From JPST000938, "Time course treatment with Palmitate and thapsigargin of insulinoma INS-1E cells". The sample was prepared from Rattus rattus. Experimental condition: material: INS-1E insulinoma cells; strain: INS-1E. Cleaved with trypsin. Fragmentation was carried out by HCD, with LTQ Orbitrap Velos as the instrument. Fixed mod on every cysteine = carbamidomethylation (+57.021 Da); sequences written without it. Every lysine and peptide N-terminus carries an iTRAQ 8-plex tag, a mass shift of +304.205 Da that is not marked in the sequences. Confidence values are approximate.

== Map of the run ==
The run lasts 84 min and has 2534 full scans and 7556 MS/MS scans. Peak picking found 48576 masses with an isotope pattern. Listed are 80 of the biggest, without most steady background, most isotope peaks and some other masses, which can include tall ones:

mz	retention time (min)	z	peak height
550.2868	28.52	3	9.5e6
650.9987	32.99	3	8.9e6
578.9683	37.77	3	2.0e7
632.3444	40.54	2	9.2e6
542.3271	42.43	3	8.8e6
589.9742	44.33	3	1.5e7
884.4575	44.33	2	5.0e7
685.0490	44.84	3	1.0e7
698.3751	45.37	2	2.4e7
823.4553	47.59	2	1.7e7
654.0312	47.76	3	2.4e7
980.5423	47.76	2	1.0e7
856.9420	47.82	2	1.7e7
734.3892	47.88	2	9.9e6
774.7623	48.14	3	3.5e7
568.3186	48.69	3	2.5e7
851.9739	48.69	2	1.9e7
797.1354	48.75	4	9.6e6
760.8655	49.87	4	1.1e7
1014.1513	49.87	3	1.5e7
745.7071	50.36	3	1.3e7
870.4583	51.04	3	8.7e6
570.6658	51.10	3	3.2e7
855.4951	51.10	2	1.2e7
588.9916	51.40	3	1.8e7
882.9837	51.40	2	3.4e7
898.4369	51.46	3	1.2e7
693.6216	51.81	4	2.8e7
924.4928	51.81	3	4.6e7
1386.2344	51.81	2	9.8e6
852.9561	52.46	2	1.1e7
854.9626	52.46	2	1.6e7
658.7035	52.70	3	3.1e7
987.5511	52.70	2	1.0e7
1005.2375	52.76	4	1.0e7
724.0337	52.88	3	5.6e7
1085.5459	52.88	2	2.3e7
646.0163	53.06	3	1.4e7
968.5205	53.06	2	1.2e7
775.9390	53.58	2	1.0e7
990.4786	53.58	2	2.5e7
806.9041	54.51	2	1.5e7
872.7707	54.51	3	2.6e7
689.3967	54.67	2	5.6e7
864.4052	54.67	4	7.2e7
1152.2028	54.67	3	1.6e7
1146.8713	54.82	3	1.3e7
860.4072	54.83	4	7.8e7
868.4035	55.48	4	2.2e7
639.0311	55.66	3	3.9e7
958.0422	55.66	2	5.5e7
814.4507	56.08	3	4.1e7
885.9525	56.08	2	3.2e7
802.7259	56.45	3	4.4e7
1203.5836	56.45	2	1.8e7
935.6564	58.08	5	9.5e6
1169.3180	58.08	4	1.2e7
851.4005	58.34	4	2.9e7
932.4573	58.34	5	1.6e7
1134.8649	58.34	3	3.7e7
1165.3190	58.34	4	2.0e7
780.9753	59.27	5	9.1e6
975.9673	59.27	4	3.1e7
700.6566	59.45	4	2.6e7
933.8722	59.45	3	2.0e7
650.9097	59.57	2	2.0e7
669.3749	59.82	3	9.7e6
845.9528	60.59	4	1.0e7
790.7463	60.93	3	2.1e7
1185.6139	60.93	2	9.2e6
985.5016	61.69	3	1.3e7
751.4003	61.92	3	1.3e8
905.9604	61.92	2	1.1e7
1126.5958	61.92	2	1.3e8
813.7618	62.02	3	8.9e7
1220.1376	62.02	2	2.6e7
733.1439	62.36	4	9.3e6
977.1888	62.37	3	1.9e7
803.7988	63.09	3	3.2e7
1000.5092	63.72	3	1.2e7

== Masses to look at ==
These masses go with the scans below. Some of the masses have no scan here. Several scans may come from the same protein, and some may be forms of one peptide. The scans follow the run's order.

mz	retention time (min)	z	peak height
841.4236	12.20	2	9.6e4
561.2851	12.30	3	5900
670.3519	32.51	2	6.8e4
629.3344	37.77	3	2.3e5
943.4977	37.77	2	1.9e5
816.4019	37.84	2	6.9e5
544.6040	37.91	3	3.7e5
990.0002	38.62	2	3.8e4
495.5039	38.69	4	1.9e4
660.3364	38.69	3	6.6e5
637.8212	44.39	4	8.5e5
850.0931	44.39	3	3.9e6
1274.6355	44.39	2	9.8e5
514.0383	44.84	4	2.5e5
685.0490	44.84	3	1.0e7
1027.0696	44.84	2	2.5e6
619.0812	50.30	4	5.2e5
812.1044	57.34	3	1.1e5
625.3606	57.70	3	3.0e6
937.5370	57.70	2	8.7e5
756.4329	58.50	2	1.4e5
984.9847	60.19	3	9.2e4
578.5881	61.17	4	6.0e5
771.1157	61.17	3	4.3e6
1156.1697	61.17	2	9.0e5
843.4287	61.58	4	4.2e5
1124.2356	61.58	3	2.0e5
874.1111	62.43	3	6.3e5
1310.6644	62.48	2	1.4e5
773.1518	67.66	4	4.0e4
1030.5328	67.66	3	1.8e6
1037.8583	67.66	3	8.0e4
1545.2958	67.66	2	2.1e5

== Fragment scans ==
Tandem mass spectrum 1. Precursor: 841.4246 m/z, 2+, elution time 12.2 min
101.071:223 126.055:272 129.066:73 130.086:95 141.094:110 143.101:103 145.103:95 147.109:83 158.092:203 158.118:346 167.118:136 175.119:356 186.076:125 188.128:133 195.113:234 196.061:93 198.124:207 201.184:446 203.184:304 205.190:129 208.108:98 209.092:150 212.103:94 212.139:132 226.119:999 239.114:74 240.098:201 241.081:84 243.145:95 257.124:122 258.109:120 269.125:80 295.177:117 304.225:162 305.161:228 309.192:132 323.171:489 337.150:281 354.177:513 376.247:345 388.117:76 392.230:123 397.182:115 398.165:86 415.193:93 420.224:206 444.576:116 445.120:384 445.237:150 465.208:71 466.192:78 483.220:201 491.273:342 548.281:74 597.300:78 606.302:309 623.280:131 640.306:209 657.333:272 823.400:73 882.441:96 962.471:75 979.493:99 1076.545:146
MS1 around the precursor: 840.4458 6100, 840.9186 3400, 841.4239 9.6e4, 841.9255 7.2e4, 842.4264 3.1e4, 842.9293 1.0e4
Ion assignments: internal QPQ at 354.177, internal PPQ at 323.171, y1 at 175.119, b1 at 376.247, b2 at 491.273, b3 at 606.302, y5 at 657.333, imm. Q at 101.071, y5-NH3 at 640.306, internal PPPQ at 420.224, y1-NH3 at 158.092, internal PQQE at 483.220, y9 at 1076.545, y8 at 979.493, y7 at 882.441, y3-NH3 at 415.193, y8-NH3 at 962.471, internal PPQPQ at 548.281
Sequence: ADDPPPQPQQER (confident)

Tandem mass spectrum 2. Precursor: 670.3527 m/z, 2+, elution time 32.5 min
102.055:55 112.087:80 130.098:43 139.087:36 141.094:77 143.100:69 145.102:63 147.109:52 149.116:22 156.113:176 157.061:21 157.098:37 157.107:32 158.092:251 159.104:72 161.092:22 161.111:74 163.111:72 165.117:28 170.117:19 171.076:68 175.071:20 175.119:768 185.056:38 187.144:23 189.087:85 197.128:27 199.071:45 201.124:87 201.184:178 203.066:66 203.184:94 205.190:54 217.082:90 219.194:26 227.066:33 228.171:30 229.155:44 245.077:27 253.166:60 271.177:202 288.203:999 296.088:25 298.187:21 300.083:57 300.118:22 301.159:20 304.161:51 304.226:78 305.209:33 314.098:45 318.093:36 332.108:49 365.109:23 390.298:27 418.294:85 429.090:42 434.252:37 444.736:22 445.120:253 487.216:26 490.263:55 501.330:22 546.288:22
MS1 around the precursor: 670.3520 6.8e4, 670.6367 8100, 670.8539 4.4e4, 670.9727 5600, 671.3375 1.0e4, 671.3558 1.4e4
Ion assignments: y2 at 288.203, y1 at 175.119, y1-NH3 at 158.092, y2-NH3 at 271.177, internal SE at 217.082, internal TS at 189.087, b1 at 418.294, imm. R-NH3 at 112.087, internal TS-H2O at 171.076, internal DS at 203.066, internal DSD-H2O at 300.083, y4 at 490.263, imm. E at 102.055, internal SED at 332.108, internal SE-H2O at 199.071, internal SED-H2O at 314.098, internal DS-H2O at 185.056, internal DSD at 318.093, internal ED-H2O at 227.066, whole tag at 305.209, y1-H2O at 157.107, internal ED at 245.077, a1 at 390.298, internal TS-CO at 161.092, b2-H2O at 501.330, internal DS-CO at 175.071
Sequence: LTSEDSDLR (confident)

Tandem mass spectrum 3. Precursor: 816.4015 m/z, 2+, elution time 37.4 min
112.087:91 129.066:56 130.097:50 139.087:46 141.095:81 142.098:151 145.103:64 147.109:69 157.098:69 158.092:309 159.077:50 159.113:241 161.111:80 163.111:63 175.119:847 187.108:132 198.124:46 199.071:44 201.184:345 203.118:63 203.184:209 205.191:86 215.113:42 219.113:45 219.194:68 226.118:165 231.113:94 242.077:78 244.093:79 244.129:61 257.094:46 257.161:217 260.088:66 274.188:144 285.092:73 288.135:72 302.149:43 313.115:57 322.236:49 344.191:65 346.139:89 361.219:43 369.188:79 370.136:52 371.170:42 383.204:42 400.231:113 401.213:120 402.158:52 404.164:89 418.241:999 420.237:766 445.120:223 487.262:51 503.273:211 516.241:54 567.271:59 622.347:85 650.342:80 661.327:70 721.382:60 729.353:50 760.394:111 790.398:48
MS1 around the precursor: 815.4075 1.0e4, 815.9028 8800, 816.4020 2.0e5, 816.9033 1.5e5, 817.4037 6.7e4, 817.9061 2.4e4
Ion assignments: y4 at 418.241, y1 at 175.119, b1 at 420.237, y1-NH3 at 158.092, internal SV-CO at 159.113, y2-NH3 at 257.161, b2-CH4SO at 503.273, internal SVG-H2O at 226.118, y2 at 274.188, internal SV at 187.108, y4-NH3 at 401.213, y4-H2O at 400.231, y8 at 760.394, imm. R-NH3 at 112.087, b3-CH4SO at 650.342, internal GAD at 244.093, internal DGS-H2O at 242.077, y7 at 661.327, internal VG at 157.098, internal DGS at 260.088, y3-NH3 at 344.191, internal SVG at 244.129, b4-CH4SO at 721.382, b2 at 567.271, internal GA at 129.066, y5-NH3 at 516.241, internal AS at 159.077, internal FA at 219.113, y3 at 361.219
Sequence: DM[Oxidation]FASVGADGSVR (confident)

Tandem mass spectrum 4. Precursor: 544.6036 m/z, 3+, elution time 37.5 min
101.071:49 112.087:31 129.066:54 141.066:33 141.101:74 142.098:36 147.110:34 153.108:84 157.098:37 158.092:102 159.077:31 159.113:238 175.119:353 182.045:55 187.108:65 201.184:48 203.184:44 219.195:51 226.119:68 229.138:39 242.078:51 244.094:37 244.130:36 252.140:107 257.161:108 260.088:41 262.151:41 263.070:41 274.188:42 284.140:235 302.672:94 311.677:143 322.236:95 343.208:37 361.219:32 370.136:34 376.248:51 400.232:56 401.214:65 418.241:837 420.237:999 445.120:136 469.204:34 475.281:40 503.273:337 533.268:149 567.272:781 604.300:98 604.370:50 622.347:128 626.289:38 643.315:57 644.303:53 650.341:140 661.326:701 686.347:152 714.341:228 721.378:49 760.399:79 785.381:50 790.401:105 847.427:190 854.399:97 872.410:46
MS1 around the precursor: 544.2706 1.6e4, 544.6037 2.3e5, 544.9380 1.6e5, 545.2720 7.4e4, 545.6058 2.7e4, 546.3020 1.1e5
The same neutral mass as scan 3, in a different charge state and at about the same time. Recurring here: that scan's b1, b2, y1, y2, y3, y4, y7 and y8.
Ion assignments: b1 at 420.237, y4 at 418.241, b2 at 567.272, y7 at 661.326, y1 at 175.119, b2-CH4SO at 503.273, internal SV-CO at 159.113, b3 at 714.341, y9 at 847.427, a3 at 686.347, y5 at 533.268, b3-CH4SO at 650.341, y2-NH3 at 257.161, y1-NH3 at 158.092, y6 at 604.300, b5-H2O at 854.399, y8 at 760.399, internal SVG-H2O at 226.119, internal SV at 187.108, y4-NH3 at 401.214, y7-H2O at 643.315, y4-H2O at 400.232, internal GA at 129.066, y7-NH3 at 644.303, internal DGS-H2O at 242.078, b4 at 785.381, internal GA-CO at 101.071, b4-CH4SO at 721.378, b5 at 872.410, y2 at 274.188, internal DGS at 260.088, y3-H2O at 343.208, internal VG at 157.098, internal GAD at 244.094, internal SVG at 244.130, internal AS-H2O at 141.066, y3 at 361.219, internal AS at 159.077, imm. R-NH3 at 112.087
Sequence: DM[Oxidation]FASVGADGSVR (confident)

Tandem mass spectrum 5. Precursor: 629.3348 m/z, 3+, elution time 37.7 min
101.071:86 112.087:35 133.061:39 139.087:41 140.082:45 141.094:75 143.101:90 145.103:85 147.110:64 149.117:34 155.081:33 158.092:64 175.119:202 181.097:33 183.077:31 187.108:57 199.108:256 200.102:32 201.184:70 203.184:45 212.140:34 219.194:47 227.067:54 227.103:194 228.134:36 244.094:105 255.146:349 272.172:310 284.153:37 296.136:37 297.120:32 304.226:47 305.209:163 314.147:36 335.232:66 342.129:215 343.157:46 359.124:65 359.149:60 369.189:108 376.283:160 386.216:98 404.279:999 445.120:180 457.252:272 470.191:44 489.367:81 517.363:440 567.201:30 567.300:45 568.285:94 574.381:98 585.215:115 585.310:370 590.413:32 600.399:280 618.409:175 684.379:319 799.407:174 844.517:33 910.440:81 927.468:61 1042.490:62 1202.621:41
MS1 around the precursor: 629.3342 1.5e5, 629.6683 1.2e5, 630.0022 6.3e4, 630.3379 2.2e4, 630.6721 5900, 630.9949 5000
Ion assignments: b1 at 404.279, b2 at 517.363, y5 at 585.310, y2-NH3 at 255.146, y6 at 684.379, y2 at 272.172, b3-H2O at 600.399, y4 at 457.252, internal TP at 199.108, internal PED at 342.129, y1 at 175.119, internal PE at 227.103, b3 at 618.409, y7 at 799.407, whole tag at 305.209, a1 at 376.283, internal PEDQD at 585.215, y3-NH3 at 369.189, internal DQ at 244.094, y3 at 386.216, y5-NH3 at 568.285, imm. Q at 101.071, y8-NH3 at 910.440, a2 at 489.367, internal DQD at 359.124, y1-NH3 at 158.092, y9 at 1042.490, y8 at 927.468, internal QDV at 343.157, internal PEDQ at 470.191, b8 at 1202.621, internal QAN at 314.147, internal VQ at 228.134, imm. R-NH3 at 112.087, b5 at 844.517, internal TP-H2O at 181.097, internal QA at 200.102, a3 at 590.413
Sequence: VLTPEDQDVQANPR (confident)

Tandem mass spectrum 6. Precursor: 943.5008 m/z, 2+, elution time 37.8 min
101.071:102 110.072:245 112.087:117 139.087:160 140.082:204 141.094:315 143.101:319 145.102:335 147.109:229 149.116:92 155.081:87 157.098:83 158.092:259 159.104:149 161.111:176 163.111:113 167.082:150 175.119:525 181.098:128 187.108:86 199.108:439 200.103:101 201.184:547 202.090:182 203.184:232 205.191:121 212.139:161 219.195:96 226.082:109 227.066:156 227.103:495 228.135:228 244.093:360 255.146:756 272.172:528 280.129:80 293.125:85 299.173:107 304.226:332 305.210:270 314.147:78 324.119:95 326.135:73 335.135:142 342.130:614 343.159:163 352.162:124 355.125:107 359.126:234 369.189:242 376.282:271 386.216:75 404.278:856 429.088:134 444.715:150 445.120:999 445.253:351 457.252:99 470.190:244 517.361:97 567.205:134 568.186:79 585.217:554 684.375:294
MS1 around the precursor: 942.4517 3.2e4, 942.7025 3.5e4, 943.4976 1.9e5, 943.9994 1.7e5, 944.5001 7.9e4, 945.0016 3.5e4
The same neutral mass as scan 5, in a different charge state and at about the same time. Shared peaks include scan 5's b1, b2, y1, y2, y3, y4 and y6.
Ion assignments: b1 at 404.278, y2-NH3 at 255.146, internal PED at 342.130, internal PEDQD at 585.217, y2 at 272.172, y1 at 175.119, y6 at 684.375, a1 at 376.282, whole tag at 305.210, y1-NH3 at 158.092, internal PEDQ at 470.190, y3-NH3 at 369.189, internal DQD at 359.126, internal QDV at 343.159, imm. R-NH3 at 112.087, internal VQA at 299.173, imm. Q at 101.071, y4 at 457.252, b2 at 517.361, internal PED-H2O at 324.119, internal QAN at 314.147, y3 at 386.216
Sequence: VLTPEDQDVQANPR (confident)

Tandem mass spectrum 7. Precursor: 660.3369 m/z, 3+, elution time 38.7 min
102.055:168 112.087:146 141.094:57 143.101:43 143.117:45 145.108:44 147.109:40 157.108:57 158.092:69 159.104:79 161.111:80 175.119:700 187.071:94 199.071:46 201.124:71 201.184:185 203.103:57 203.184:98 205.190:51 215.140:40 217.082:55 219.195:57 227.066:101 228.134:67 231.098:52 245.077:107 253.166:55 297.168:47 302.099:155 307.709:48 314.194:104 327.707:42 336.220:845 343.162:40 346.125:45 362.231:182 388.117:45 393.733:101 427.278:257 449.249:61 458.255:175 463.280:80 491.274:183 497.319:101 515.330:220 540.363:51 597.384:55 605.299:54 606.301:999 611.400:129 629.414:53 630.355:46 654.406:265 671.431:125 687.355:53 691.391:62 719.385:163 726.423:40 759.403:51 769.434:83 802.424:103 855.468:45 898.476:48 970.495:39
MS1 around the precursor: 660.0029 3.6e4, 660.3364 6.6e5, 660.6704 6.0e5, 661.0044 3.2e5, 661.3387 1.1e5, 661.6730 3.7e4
Ion assignments: b3 at 606.301, y6++ at 336.220, y1 at 175.119, y6-NH3 at 654.406, y3-NH3 at 427.278, b2 at 491.274, b1 at 362.231, y8++ at 458.255, imm. E at 102.055, b4 at 719.385, internal EDG at 302.099, imm. R-NH3 at 112.087, y6 at 671.431, internal ED at 245.077, y2-NH3 at 314.194, b5-H2O at 802.424, internal ED-H2O at 227.066, y7++ at 393.733, y7-NH3 at 769.434, a2 at 463.280, y1-NH3 at 158.092, internal GGI at 228.134, a4 at 691.391, y8-H2O++ at 449.249, internal TE-CO at 203.103, y1-H2O at 157.108, internal ED-CO at 217.082, y5-NH3 at 597.384, y12++ at 687.355, internal TE at 231.098, y4-NH3 at 540.363, y8-NH3 at 898.476, y5++ at 307.709, internal TED at 346.125, y6-NH3++ at 327.707, internal DGGI at 343.162, internal LT at 215.140
Sequence: GEDLTEDEDGGIIRR (confident)

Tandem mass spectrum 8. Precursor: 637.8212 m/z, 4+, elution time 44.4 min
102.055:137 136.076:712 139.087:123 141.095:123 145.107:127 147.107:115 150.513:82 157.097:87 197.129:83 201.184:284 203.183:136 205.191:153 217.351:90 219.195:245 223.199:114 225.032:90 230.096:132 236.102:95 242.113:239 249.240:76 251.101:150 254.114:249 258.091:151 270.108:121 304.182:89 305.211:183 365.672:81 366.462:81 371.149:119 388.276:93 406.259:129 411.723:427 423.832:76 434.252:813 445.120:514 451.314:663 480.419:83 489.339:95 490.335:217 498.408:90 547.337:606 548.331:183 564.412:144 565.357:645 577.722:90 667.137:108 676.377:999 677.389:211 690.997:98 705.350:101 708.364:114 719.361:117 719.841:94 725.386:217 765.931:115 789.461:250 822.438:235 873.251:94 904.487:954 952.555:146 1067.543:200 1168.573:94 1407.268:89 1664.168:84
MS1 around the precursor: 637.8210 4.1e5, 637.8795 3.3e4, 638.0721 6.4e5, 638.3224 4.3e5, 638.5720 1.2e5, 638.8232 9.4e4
Ion assignments: b3 at 676.377, b5 at 904.487, b1 at 434.252, imm. Y at 136.076, y1 at 451.314, y2 at 565.357, b2 at 547.337, y4++ at 411.723, b4 at 789.461, y4 at 822.438, y3 at 725.386, b3 isotope at 677.389, b6 at 1067.543, whole tag at 305.211, y2-NH3 at 548.331, internal PC at 258.091, imm. E at 102.055, internal PC-CO at 230.096, a1 at 406.259, y3-NH3 at 708.364
Sequence: EIEIDYTGTEPSSPCNK (confident)

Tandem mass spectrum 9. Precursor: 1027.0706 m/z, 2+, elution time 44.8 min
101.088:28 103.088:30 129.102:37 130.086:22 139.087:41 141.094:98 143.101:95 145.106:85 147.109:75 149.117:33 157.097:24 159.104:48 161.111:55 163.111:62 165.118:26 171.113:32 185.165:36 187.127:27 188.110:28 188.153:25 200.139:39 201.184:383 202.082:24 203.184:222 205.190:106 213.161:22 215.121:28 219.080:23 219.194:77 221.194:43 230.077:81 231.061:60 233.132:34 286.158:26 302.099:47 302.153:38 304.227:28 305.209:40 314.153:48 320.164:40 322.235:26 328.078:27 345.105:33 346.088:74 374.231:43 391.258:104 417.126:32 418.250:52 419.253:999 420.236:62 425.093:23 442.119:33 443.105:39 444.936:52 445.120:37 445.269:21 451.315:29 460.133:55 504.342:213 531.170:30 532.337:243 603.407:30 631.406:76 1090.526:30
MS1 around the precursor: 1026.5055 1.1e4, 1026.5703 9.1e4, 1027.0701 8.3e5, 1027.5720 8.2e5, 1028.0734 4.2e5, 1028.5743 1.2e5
Ion assignments: b1 at 419.253, b2 at 532.337, a2 at 504.342, a1 at 391.258, b3 at 631.406, internal DDD at 346.088, internal NDDD at 460.133, internal DDA at 302.099, whole tag at 305.209, internal NDD at 345.105, internal DDDA at 417.126, a3 at 603.407, b7 at 1090.526, y1 at 451.315
Sequence: NLVNDDDAIVAASK (probable)

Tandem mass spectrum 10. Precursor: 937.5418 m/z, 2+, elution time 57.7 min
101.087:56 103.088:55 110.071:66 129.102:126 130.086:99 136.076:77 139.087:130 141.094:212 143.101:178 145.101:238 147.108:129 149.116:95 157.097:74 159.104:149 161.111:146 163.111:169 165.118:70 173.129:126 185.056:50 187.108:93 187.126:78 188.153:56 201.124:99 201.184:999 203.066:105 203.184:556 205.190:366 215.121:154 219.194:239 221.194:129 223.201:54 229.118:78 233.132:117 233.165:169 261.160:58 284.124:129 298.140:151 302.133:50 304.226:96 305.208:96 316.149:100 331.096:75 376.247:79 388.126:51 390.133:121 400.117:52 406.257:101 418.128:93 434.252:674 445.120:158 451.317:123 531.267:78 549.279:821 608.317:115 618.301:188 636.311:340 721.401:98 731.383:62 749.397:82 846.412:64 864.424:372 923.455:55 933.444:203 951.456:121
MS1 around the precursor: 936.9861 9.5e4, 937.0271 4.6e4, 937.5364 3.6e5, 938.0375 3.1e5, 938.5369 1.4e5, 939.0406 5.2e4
Ion assignments: b2 at 549.279, b1 at 434.252, b5 at 864.424, b3 at 636.311, b6-H2O at 933.444, b3-H2O at 618.301, internal DSL-H2O at 298.140, internal DSV-H2O at 284.124, y1 at 451.317, b6 at 951.456, a3 at 608.317, a1 at 406.257, internal DSL at 316.149, a4 at 721.401, whole tag at 305.208, b4 at 749.397, b2-H2O at 531.267, b5-H2O at 846.412, b4-H2O at 731.383, a6 at 923.455, internal DSV at 302.133
Sequence: EDSLDSVLFLK (confident)

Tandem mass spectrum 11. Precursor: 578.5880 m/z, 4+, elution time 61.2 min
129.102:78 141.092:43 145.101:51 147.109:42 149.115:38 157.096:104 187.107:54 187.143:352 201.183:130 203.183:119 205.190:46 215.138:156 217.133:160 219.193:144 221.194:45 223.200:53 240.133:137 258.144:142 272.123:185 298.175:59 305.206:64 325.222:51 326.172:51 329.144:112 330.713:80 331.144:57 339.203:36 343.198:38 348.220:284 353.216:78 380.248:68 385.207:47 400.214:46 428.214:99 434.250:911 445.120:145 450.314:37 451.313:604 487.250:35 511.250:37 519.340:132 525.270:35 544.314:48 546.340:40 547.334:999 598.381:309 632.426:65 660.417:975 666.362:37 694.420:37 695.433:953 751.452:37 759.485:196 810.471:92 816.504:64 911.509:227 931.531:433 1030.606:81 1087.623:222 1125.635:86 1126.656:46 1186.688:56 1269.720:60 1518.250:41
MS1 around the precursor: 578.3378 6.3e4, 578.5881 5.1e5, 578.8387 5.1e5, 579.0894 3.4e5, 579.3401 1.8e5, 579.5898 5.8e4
Ion assignments: b2 at 547.334, b3 at 660.417, y3 at 695.433, b1 at 434.250, y1 at 451.313, b6 at 931.531, internal TI-CO at 187.143, y2 at 598.381, y3++ at 348.220, y5 at 911.509, b8 at 1087.623, b4 at 759.485, internal VGD at 272.123, internal TI at 215.138, internal GVT at 258.144, internal GVT-H2O at 240.133, a2 at 519.340, internal GDVG at 329.144, internal VG at 157.096, y7 at 1125.635, b7 at 1030.606, internal VG-CO at 129.102, a3 at 632.426, whole tag at 305.206, b5 at 816.504, b10-H2O at 1269.720, b9 at 1186.688, internal LVGD at 385.207, y7 isotope at 1126.656
Sequence: EILVGDVGVTITDPFK (confident)

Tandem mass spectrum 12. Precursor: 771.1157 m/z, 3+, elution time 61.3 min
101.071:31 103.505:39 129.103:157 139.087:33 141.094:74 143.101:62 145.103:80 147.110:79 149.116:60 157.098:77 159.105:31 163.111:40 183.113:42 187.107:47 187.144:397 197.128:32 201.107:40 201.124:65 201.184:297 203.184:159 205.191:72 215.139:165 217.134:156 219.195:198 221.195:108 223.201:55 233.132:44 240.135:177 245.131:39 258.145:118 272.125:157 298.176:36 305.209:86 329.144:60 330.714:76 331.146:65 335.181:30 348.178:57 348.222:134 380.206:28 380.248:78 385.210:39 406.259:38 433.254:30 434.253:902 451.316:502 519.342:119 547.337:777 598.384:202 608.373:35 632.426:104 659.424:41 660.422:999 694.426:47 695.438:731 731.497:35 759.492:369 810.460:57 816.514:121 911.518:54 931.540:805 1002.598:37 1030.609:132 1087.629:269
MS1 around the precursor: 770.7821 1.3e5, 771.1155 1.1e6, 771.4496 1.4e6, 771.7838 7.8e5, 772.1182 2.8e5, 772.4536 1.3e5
Same neutral mass as scan 11, at another charge and at about the same time. Shared peaks include that scan's b6, b7, b8, y1, y2, y3, y3++ and y5.
Ion assignments: b3 at 660.422, b1 at 434.253, b6 at 931.540, b2 at 547.337, y3 at 695.438, y1 at 451.316, internal TI-CO at 187.144, b4 at 759.492, b8 at 1087.629, y2 at 598.384, internal GVT-H2O at 240.135, internal TI at 215.139, internal VGD at 272.125, internal VG-CO at 129.103, internal PF-CO at 217.134, y3++ at 348.222, b7 at 1030.609, b5 at 816.514, a2 at 519.342, internal GVT at 258.145, a3 at 632.426, whole tag at 305.209, internal VG at 157.098, internal VT at 201.124, internal GDVG at 329.144, y4 at 810.460, y5 at 911.518, internal VT-H2O at 183.113, internal PF at 245.131, internal LVGD at 385.210, a1 at 406.259, a7 at 1002.598, a4 at 731.497, internal TI-H2O at 197.128
Sequence: EILVGDVGVTITDPFK (confident)

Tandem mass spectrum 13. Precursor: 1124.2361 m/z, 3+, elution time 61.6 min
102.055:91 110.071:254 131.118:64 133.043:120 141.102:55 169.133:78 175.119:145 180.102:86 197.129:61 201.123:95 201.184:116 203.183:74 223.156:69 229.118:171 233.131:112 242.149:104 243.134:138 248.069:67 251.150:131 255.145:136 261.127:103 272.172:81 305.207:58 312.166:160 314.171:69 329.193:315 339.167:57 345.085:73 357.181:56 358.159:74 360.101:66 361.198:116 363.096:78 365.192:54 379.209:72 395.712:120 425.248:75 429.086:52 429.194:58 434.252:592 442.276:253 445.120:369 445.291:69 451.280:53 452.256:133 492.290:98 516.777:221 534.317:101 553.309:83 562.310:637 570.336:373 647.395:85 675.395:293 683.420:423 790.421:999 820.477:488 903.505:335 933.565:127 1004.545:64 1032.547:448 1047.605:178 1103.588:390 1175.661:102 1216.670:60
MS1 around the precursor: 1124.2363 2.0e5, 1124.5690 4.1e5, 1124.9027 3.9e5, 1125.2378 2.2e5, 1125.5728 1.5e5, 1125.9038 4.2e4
Ion assignments: b4 at 790.421, b2 at 562.310, b1 at 434.252, y7 at 820.477, b6 at 1032.547, y6 at 683.420, b7 at 1103.588, y5 at 570.336, b5 at 903.505, y3 at 329.193, b3 at 675.395, imm. H at 110.071, y4 at 442.276, y9 at 1047.605, internal ID at 229.118, y3-NH3 at 312.166, y1 at 175.119, internal LE at 243.134, y2-NH3 at 255.145, internal IH at 251.150, y8 at 933.565, imm. C(cam) at 133.043, internal LM[Oxidation]-CO at 233.131, internal QI at 242.149, internal LM[Oxidation] at 261.127, y10 at 1175.661, a2 at 534.317, internal IHLQ at 492.290, internal ID-CO at 201.123, imm. E at 102.055, a3 at 647.395, y5-NH3 at 553.309, y2 at 272.172, internal CSD at 363.096, y4-NH3 at 425.248, internal DLE at 358.159, internal CSD-H2O at 345.085, internal HLQ at 379.209, internal LEA at 314.171, internal IH-CO at 223.156, internal CS at 248.069, internal DED at 360.101, a6 at 1004.545, b8 at 1216.670, whole tag at 305.207, internal DLEA at 429.194, internal QID at 357.181, internal NIH at 365.192
Sequence: EQIDLEALM[Oxidation]LCSDEDLQNIHLQLGPR (confident)

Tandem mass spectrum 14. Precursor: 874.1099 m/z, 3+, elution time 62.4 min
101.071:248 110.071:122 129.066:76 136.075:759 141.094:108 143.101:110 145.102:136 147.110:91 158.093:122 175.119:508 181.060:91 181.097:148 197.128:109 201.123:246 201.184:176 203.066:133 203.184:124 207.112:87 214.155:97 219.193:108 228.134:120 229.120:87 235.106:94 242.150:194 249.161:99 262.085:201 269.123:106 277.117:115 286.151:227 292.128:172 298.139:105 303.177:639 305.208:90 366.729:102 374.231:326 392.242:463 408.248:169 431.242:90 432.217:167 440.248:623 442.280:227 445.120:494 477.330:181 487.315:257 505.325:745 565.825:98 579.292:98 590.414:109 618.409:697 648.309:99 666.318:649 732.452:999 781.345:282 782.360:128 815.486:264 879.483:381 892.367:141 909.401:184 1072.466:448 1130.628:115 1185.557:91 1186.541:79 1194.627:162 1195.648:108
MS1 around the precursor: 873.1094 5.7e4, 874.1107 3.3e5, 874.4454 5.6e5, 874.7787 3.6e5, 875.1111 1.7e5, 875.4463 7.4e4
Ion assignments: b4 at 732.452, imm. Y at 136.075, b2 at 505.325, b3 at 618.409, y5 at 666.318, y2 at 303.177, y1 at 175.119, b1 at 392.242, y8 at 1072.466, b5 at 879.483, y6 at 781.345, b5-CH4SO at 815.486, b2-H2O at 487.315, imm. Q at 101.071, internal LS at 201.123, y2-NH3 at 286.151, internal NM[Oxidation] at 262.085, internal LQ at 242.150, y7 at 909.401, a2 at 477.330, internal YQ at 292.128, y3 at 432.217, b8 at 1194.627, y7-NH3 at 892.367, internal SD at 203.066, y6 isotope at 782.360, y1-NH3 at 158.093, internal LN at 228.134, b8-CH4SO at 1130.628, internal FE at 277.117, a3 at 590.414, b8 isotope at 1195.648, y5-H2O at 648.309, y4 at 579.292, internal LQ-CO at 214.155, internal SF at 235.106, y9 at 1185.557, whole tag at 305.208, internal SF-CO at 207.112, internal DL at 229.120, y9 isotope at 1186.541
Sequence: SLLNM[Oxidation]LSDLQIYQDSFEQR (confident)

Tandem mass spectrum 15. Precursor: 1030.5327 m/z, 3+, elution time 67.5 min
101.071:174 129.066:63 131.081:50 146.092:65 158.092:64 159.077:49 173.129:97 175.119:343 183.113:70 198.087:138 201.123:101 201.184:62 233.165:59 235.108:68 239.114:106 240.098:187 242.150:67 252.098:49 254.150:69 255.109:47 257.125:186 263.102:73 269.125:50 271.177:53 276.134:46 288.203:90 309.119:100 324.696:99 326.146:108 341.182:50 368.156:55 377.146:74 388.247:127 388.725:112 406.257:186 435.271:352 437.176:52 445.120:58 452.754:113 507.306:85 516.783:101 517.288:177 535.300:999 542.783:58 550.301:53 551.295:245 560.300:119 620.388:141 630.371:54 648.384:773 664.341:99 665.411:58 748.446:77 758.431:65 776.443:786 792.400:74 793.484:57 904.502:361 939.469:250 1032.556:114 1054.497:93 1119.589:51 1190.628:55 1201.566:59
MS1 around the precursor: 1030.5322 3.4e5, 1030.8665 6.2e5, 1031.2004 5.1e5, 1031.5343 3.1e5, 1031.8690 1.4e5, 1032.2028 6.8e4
Ion assignments: b2 at 535.300, b4 at 776.443, b3 at 648.384, b5 at 904.502, y3 at 435.271, y1 at 175.119, y7 at 939.469, b1 at 406.257, internal QQ at 257.125, b2-H2O at 517.288, imm. Q at 101.071, a3 at 620.388, b6 at 1032.556, internal LS at 201.123, y5 at 664.341, internal LS-CO at 173.129, y8 at 1054.497, y2 at 288.203, a2 at 507.306, a4 at 748.446, internal NDF at 377.146, y6 at 792.400, internal FD at 263.102, internal LS-H2O at 183.113, internal FD-CO at 235.108, internal IQ at 242.150, b4-H2O at 758.431, y1-NH3 at 158.092, y9 at 1201.566, b8 at 1190.628, b3-H2O at 630.371, y2-NH3 at 271.177, y4 at 550.301, b7 at 1119.589, internal SA-CO at 131.081, internal SA at 159.077, internal FQ at 276.134
Sequence: TEIQQQSALSLLNGTFDFQNDFLR (confident)

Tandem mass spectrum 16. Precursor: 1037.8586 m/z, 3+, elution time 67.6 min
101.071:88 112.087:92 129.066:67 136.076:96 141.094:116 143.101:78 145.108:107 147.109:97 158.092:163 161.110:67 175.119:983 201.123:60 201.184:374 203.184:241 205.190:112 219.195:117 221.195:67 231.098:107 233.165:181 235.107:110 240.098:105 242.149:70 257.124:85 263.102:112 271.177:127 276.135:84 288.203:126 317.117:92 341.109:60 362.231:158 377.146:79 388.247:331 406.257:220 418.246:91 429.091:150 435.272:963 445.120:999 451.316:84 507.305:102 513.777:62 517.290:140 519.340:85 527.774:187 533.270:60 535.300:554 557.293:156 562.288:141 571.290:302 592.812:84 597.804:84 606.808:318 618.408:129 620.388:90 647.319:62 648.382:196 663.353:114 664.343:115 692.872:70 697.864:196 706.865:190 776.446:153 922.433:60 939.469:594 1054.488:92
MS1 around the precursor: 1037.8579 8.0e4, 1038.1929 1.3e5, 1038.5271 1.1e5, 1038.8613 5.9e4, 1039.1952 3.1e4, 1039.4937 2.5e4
Ion assignments: none made
Sequence: unidentified

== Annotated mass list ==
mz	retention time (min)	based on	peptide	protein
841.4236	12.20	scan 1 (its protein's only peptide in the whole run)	ADDPPPQPQQER	Herc1 (rests on one peptide)
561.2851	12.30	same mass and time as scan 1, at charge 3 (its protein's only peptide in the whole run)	ADDPPPQPQQER	Herc1 (rests on one peptide)
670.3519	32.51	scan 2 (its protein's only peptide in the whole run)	LTSEDSDLR	Trappc8 (rests on one peptide)
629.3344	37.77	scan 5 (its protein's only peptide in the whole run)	VLTPEDQDVQANPR	Mettl15 (rests on one peptide)
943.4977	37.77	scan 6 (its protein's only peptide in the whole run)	VLTPEDQDVQANPR	Mettl15 (rests on one peptide)
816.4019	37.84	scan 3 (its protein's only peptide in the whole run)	DM[Oxidation]FASVGADGSVR	Dcaf7 (rests on one peptide)
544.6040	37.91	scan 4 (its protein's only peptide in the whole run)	DM[Oxidation]FASVGADGSVR	Dcaf7 (rests on one peptide)
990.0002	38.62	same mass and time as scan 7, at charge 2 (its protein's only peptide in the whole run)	GEDLTEDEDGGIIRR	Fkbp4 (rests on one peptide)
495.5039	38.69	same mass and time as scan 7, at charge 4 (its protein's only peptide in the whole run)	GEDLTEDEDGGIIRR	Fkbp4 (rests on one peptide)
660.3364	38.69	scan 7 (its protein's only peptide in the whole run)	GEDLTEDEDGGIIRR	Fkbp4 (rests on one peptide)
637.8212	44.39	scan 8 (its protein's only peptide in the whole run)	EIEIDYTGTEPSSPCNK	Tmem30a (rests on one peptide)
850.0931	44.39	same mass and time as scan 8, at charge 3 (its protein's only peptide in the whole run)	EIEIDYTGTEPSSPCNK	Tmem30a (rests on one peptide)
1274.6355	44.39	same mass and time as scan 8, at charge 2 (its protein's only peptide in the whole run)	EIEIDYTGTEPSSPCNK	Tmem30a (rests on one peptide)
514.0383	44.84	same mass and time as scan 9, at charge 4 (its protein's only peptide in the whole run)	NLVNDDDAIVAASK	Ube3a (rests on one peptide)
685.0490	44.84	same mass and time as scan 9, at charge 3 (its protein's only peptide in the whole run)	NLVNDDDAIVAASK	Ube3a (rests on one peptide)
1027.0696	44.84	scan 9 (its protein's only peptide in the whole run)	NLVNDDDAIVAASK	Ube3a (rests on one peptide)
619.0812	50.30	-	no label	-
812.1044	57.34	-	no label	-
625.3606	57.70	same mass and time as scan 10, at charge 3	EDSLDSVLFLK	Cul4b
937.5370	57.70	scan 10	EDSLDSVLFLK	Cul4b
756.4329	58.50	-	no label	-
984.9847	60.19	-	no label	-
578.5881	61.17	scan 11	EILVGDVGVTITDPFK	Dstn
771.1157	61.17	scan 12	EILVGDVGVTITDPFK	Dstn
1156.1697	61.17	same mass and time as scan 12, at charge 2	EILVGDVGVTITDPFK	Dstn
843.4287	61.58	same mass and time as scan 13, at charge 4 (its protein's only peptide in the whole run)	EQIDLEALM[Oxidation]LCSDEDLQNIHLQLGPR	Anks4b (rests on one peptide)
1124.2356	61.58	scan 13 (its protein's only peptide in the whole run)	EQIDLEALM[Oxidation]LCSDEDLQNIHLQLGPR	Anks4b (rests on one peptide)
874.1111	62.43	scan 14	SLLNM[Oxidation]LSDLQIYQDSFEQR	Cul4b
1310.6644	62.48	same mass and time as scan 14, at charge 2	SLLNM[Oxidation]LSDLQIYQDSFEQR	Cul4b
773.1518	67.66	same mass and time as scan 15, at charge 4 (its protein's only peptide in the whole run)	TEIQQQSALSLLNGTFDFQNDFLR	Srpra (rests on one peptide)
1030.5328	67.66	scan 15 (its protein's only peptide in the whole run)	TEIQQQSALSLLNGTFDFQNDFLR	Srpra (rests on one peptide)
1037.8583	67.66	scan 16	no label	-
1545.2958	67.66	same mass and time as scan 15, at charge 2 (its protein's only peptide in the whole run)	TEIQQQSALSLLNGTFDFQNDFLR	Srpra (rests on one peptide)

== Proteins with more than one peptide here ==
- Scans 10 and 14: 2 peptides of Cullin-4B (Cul4b, A6JMK5, Rattus norvegicus). These scans cover residues 335-345 and 428-446 of its 971 residues.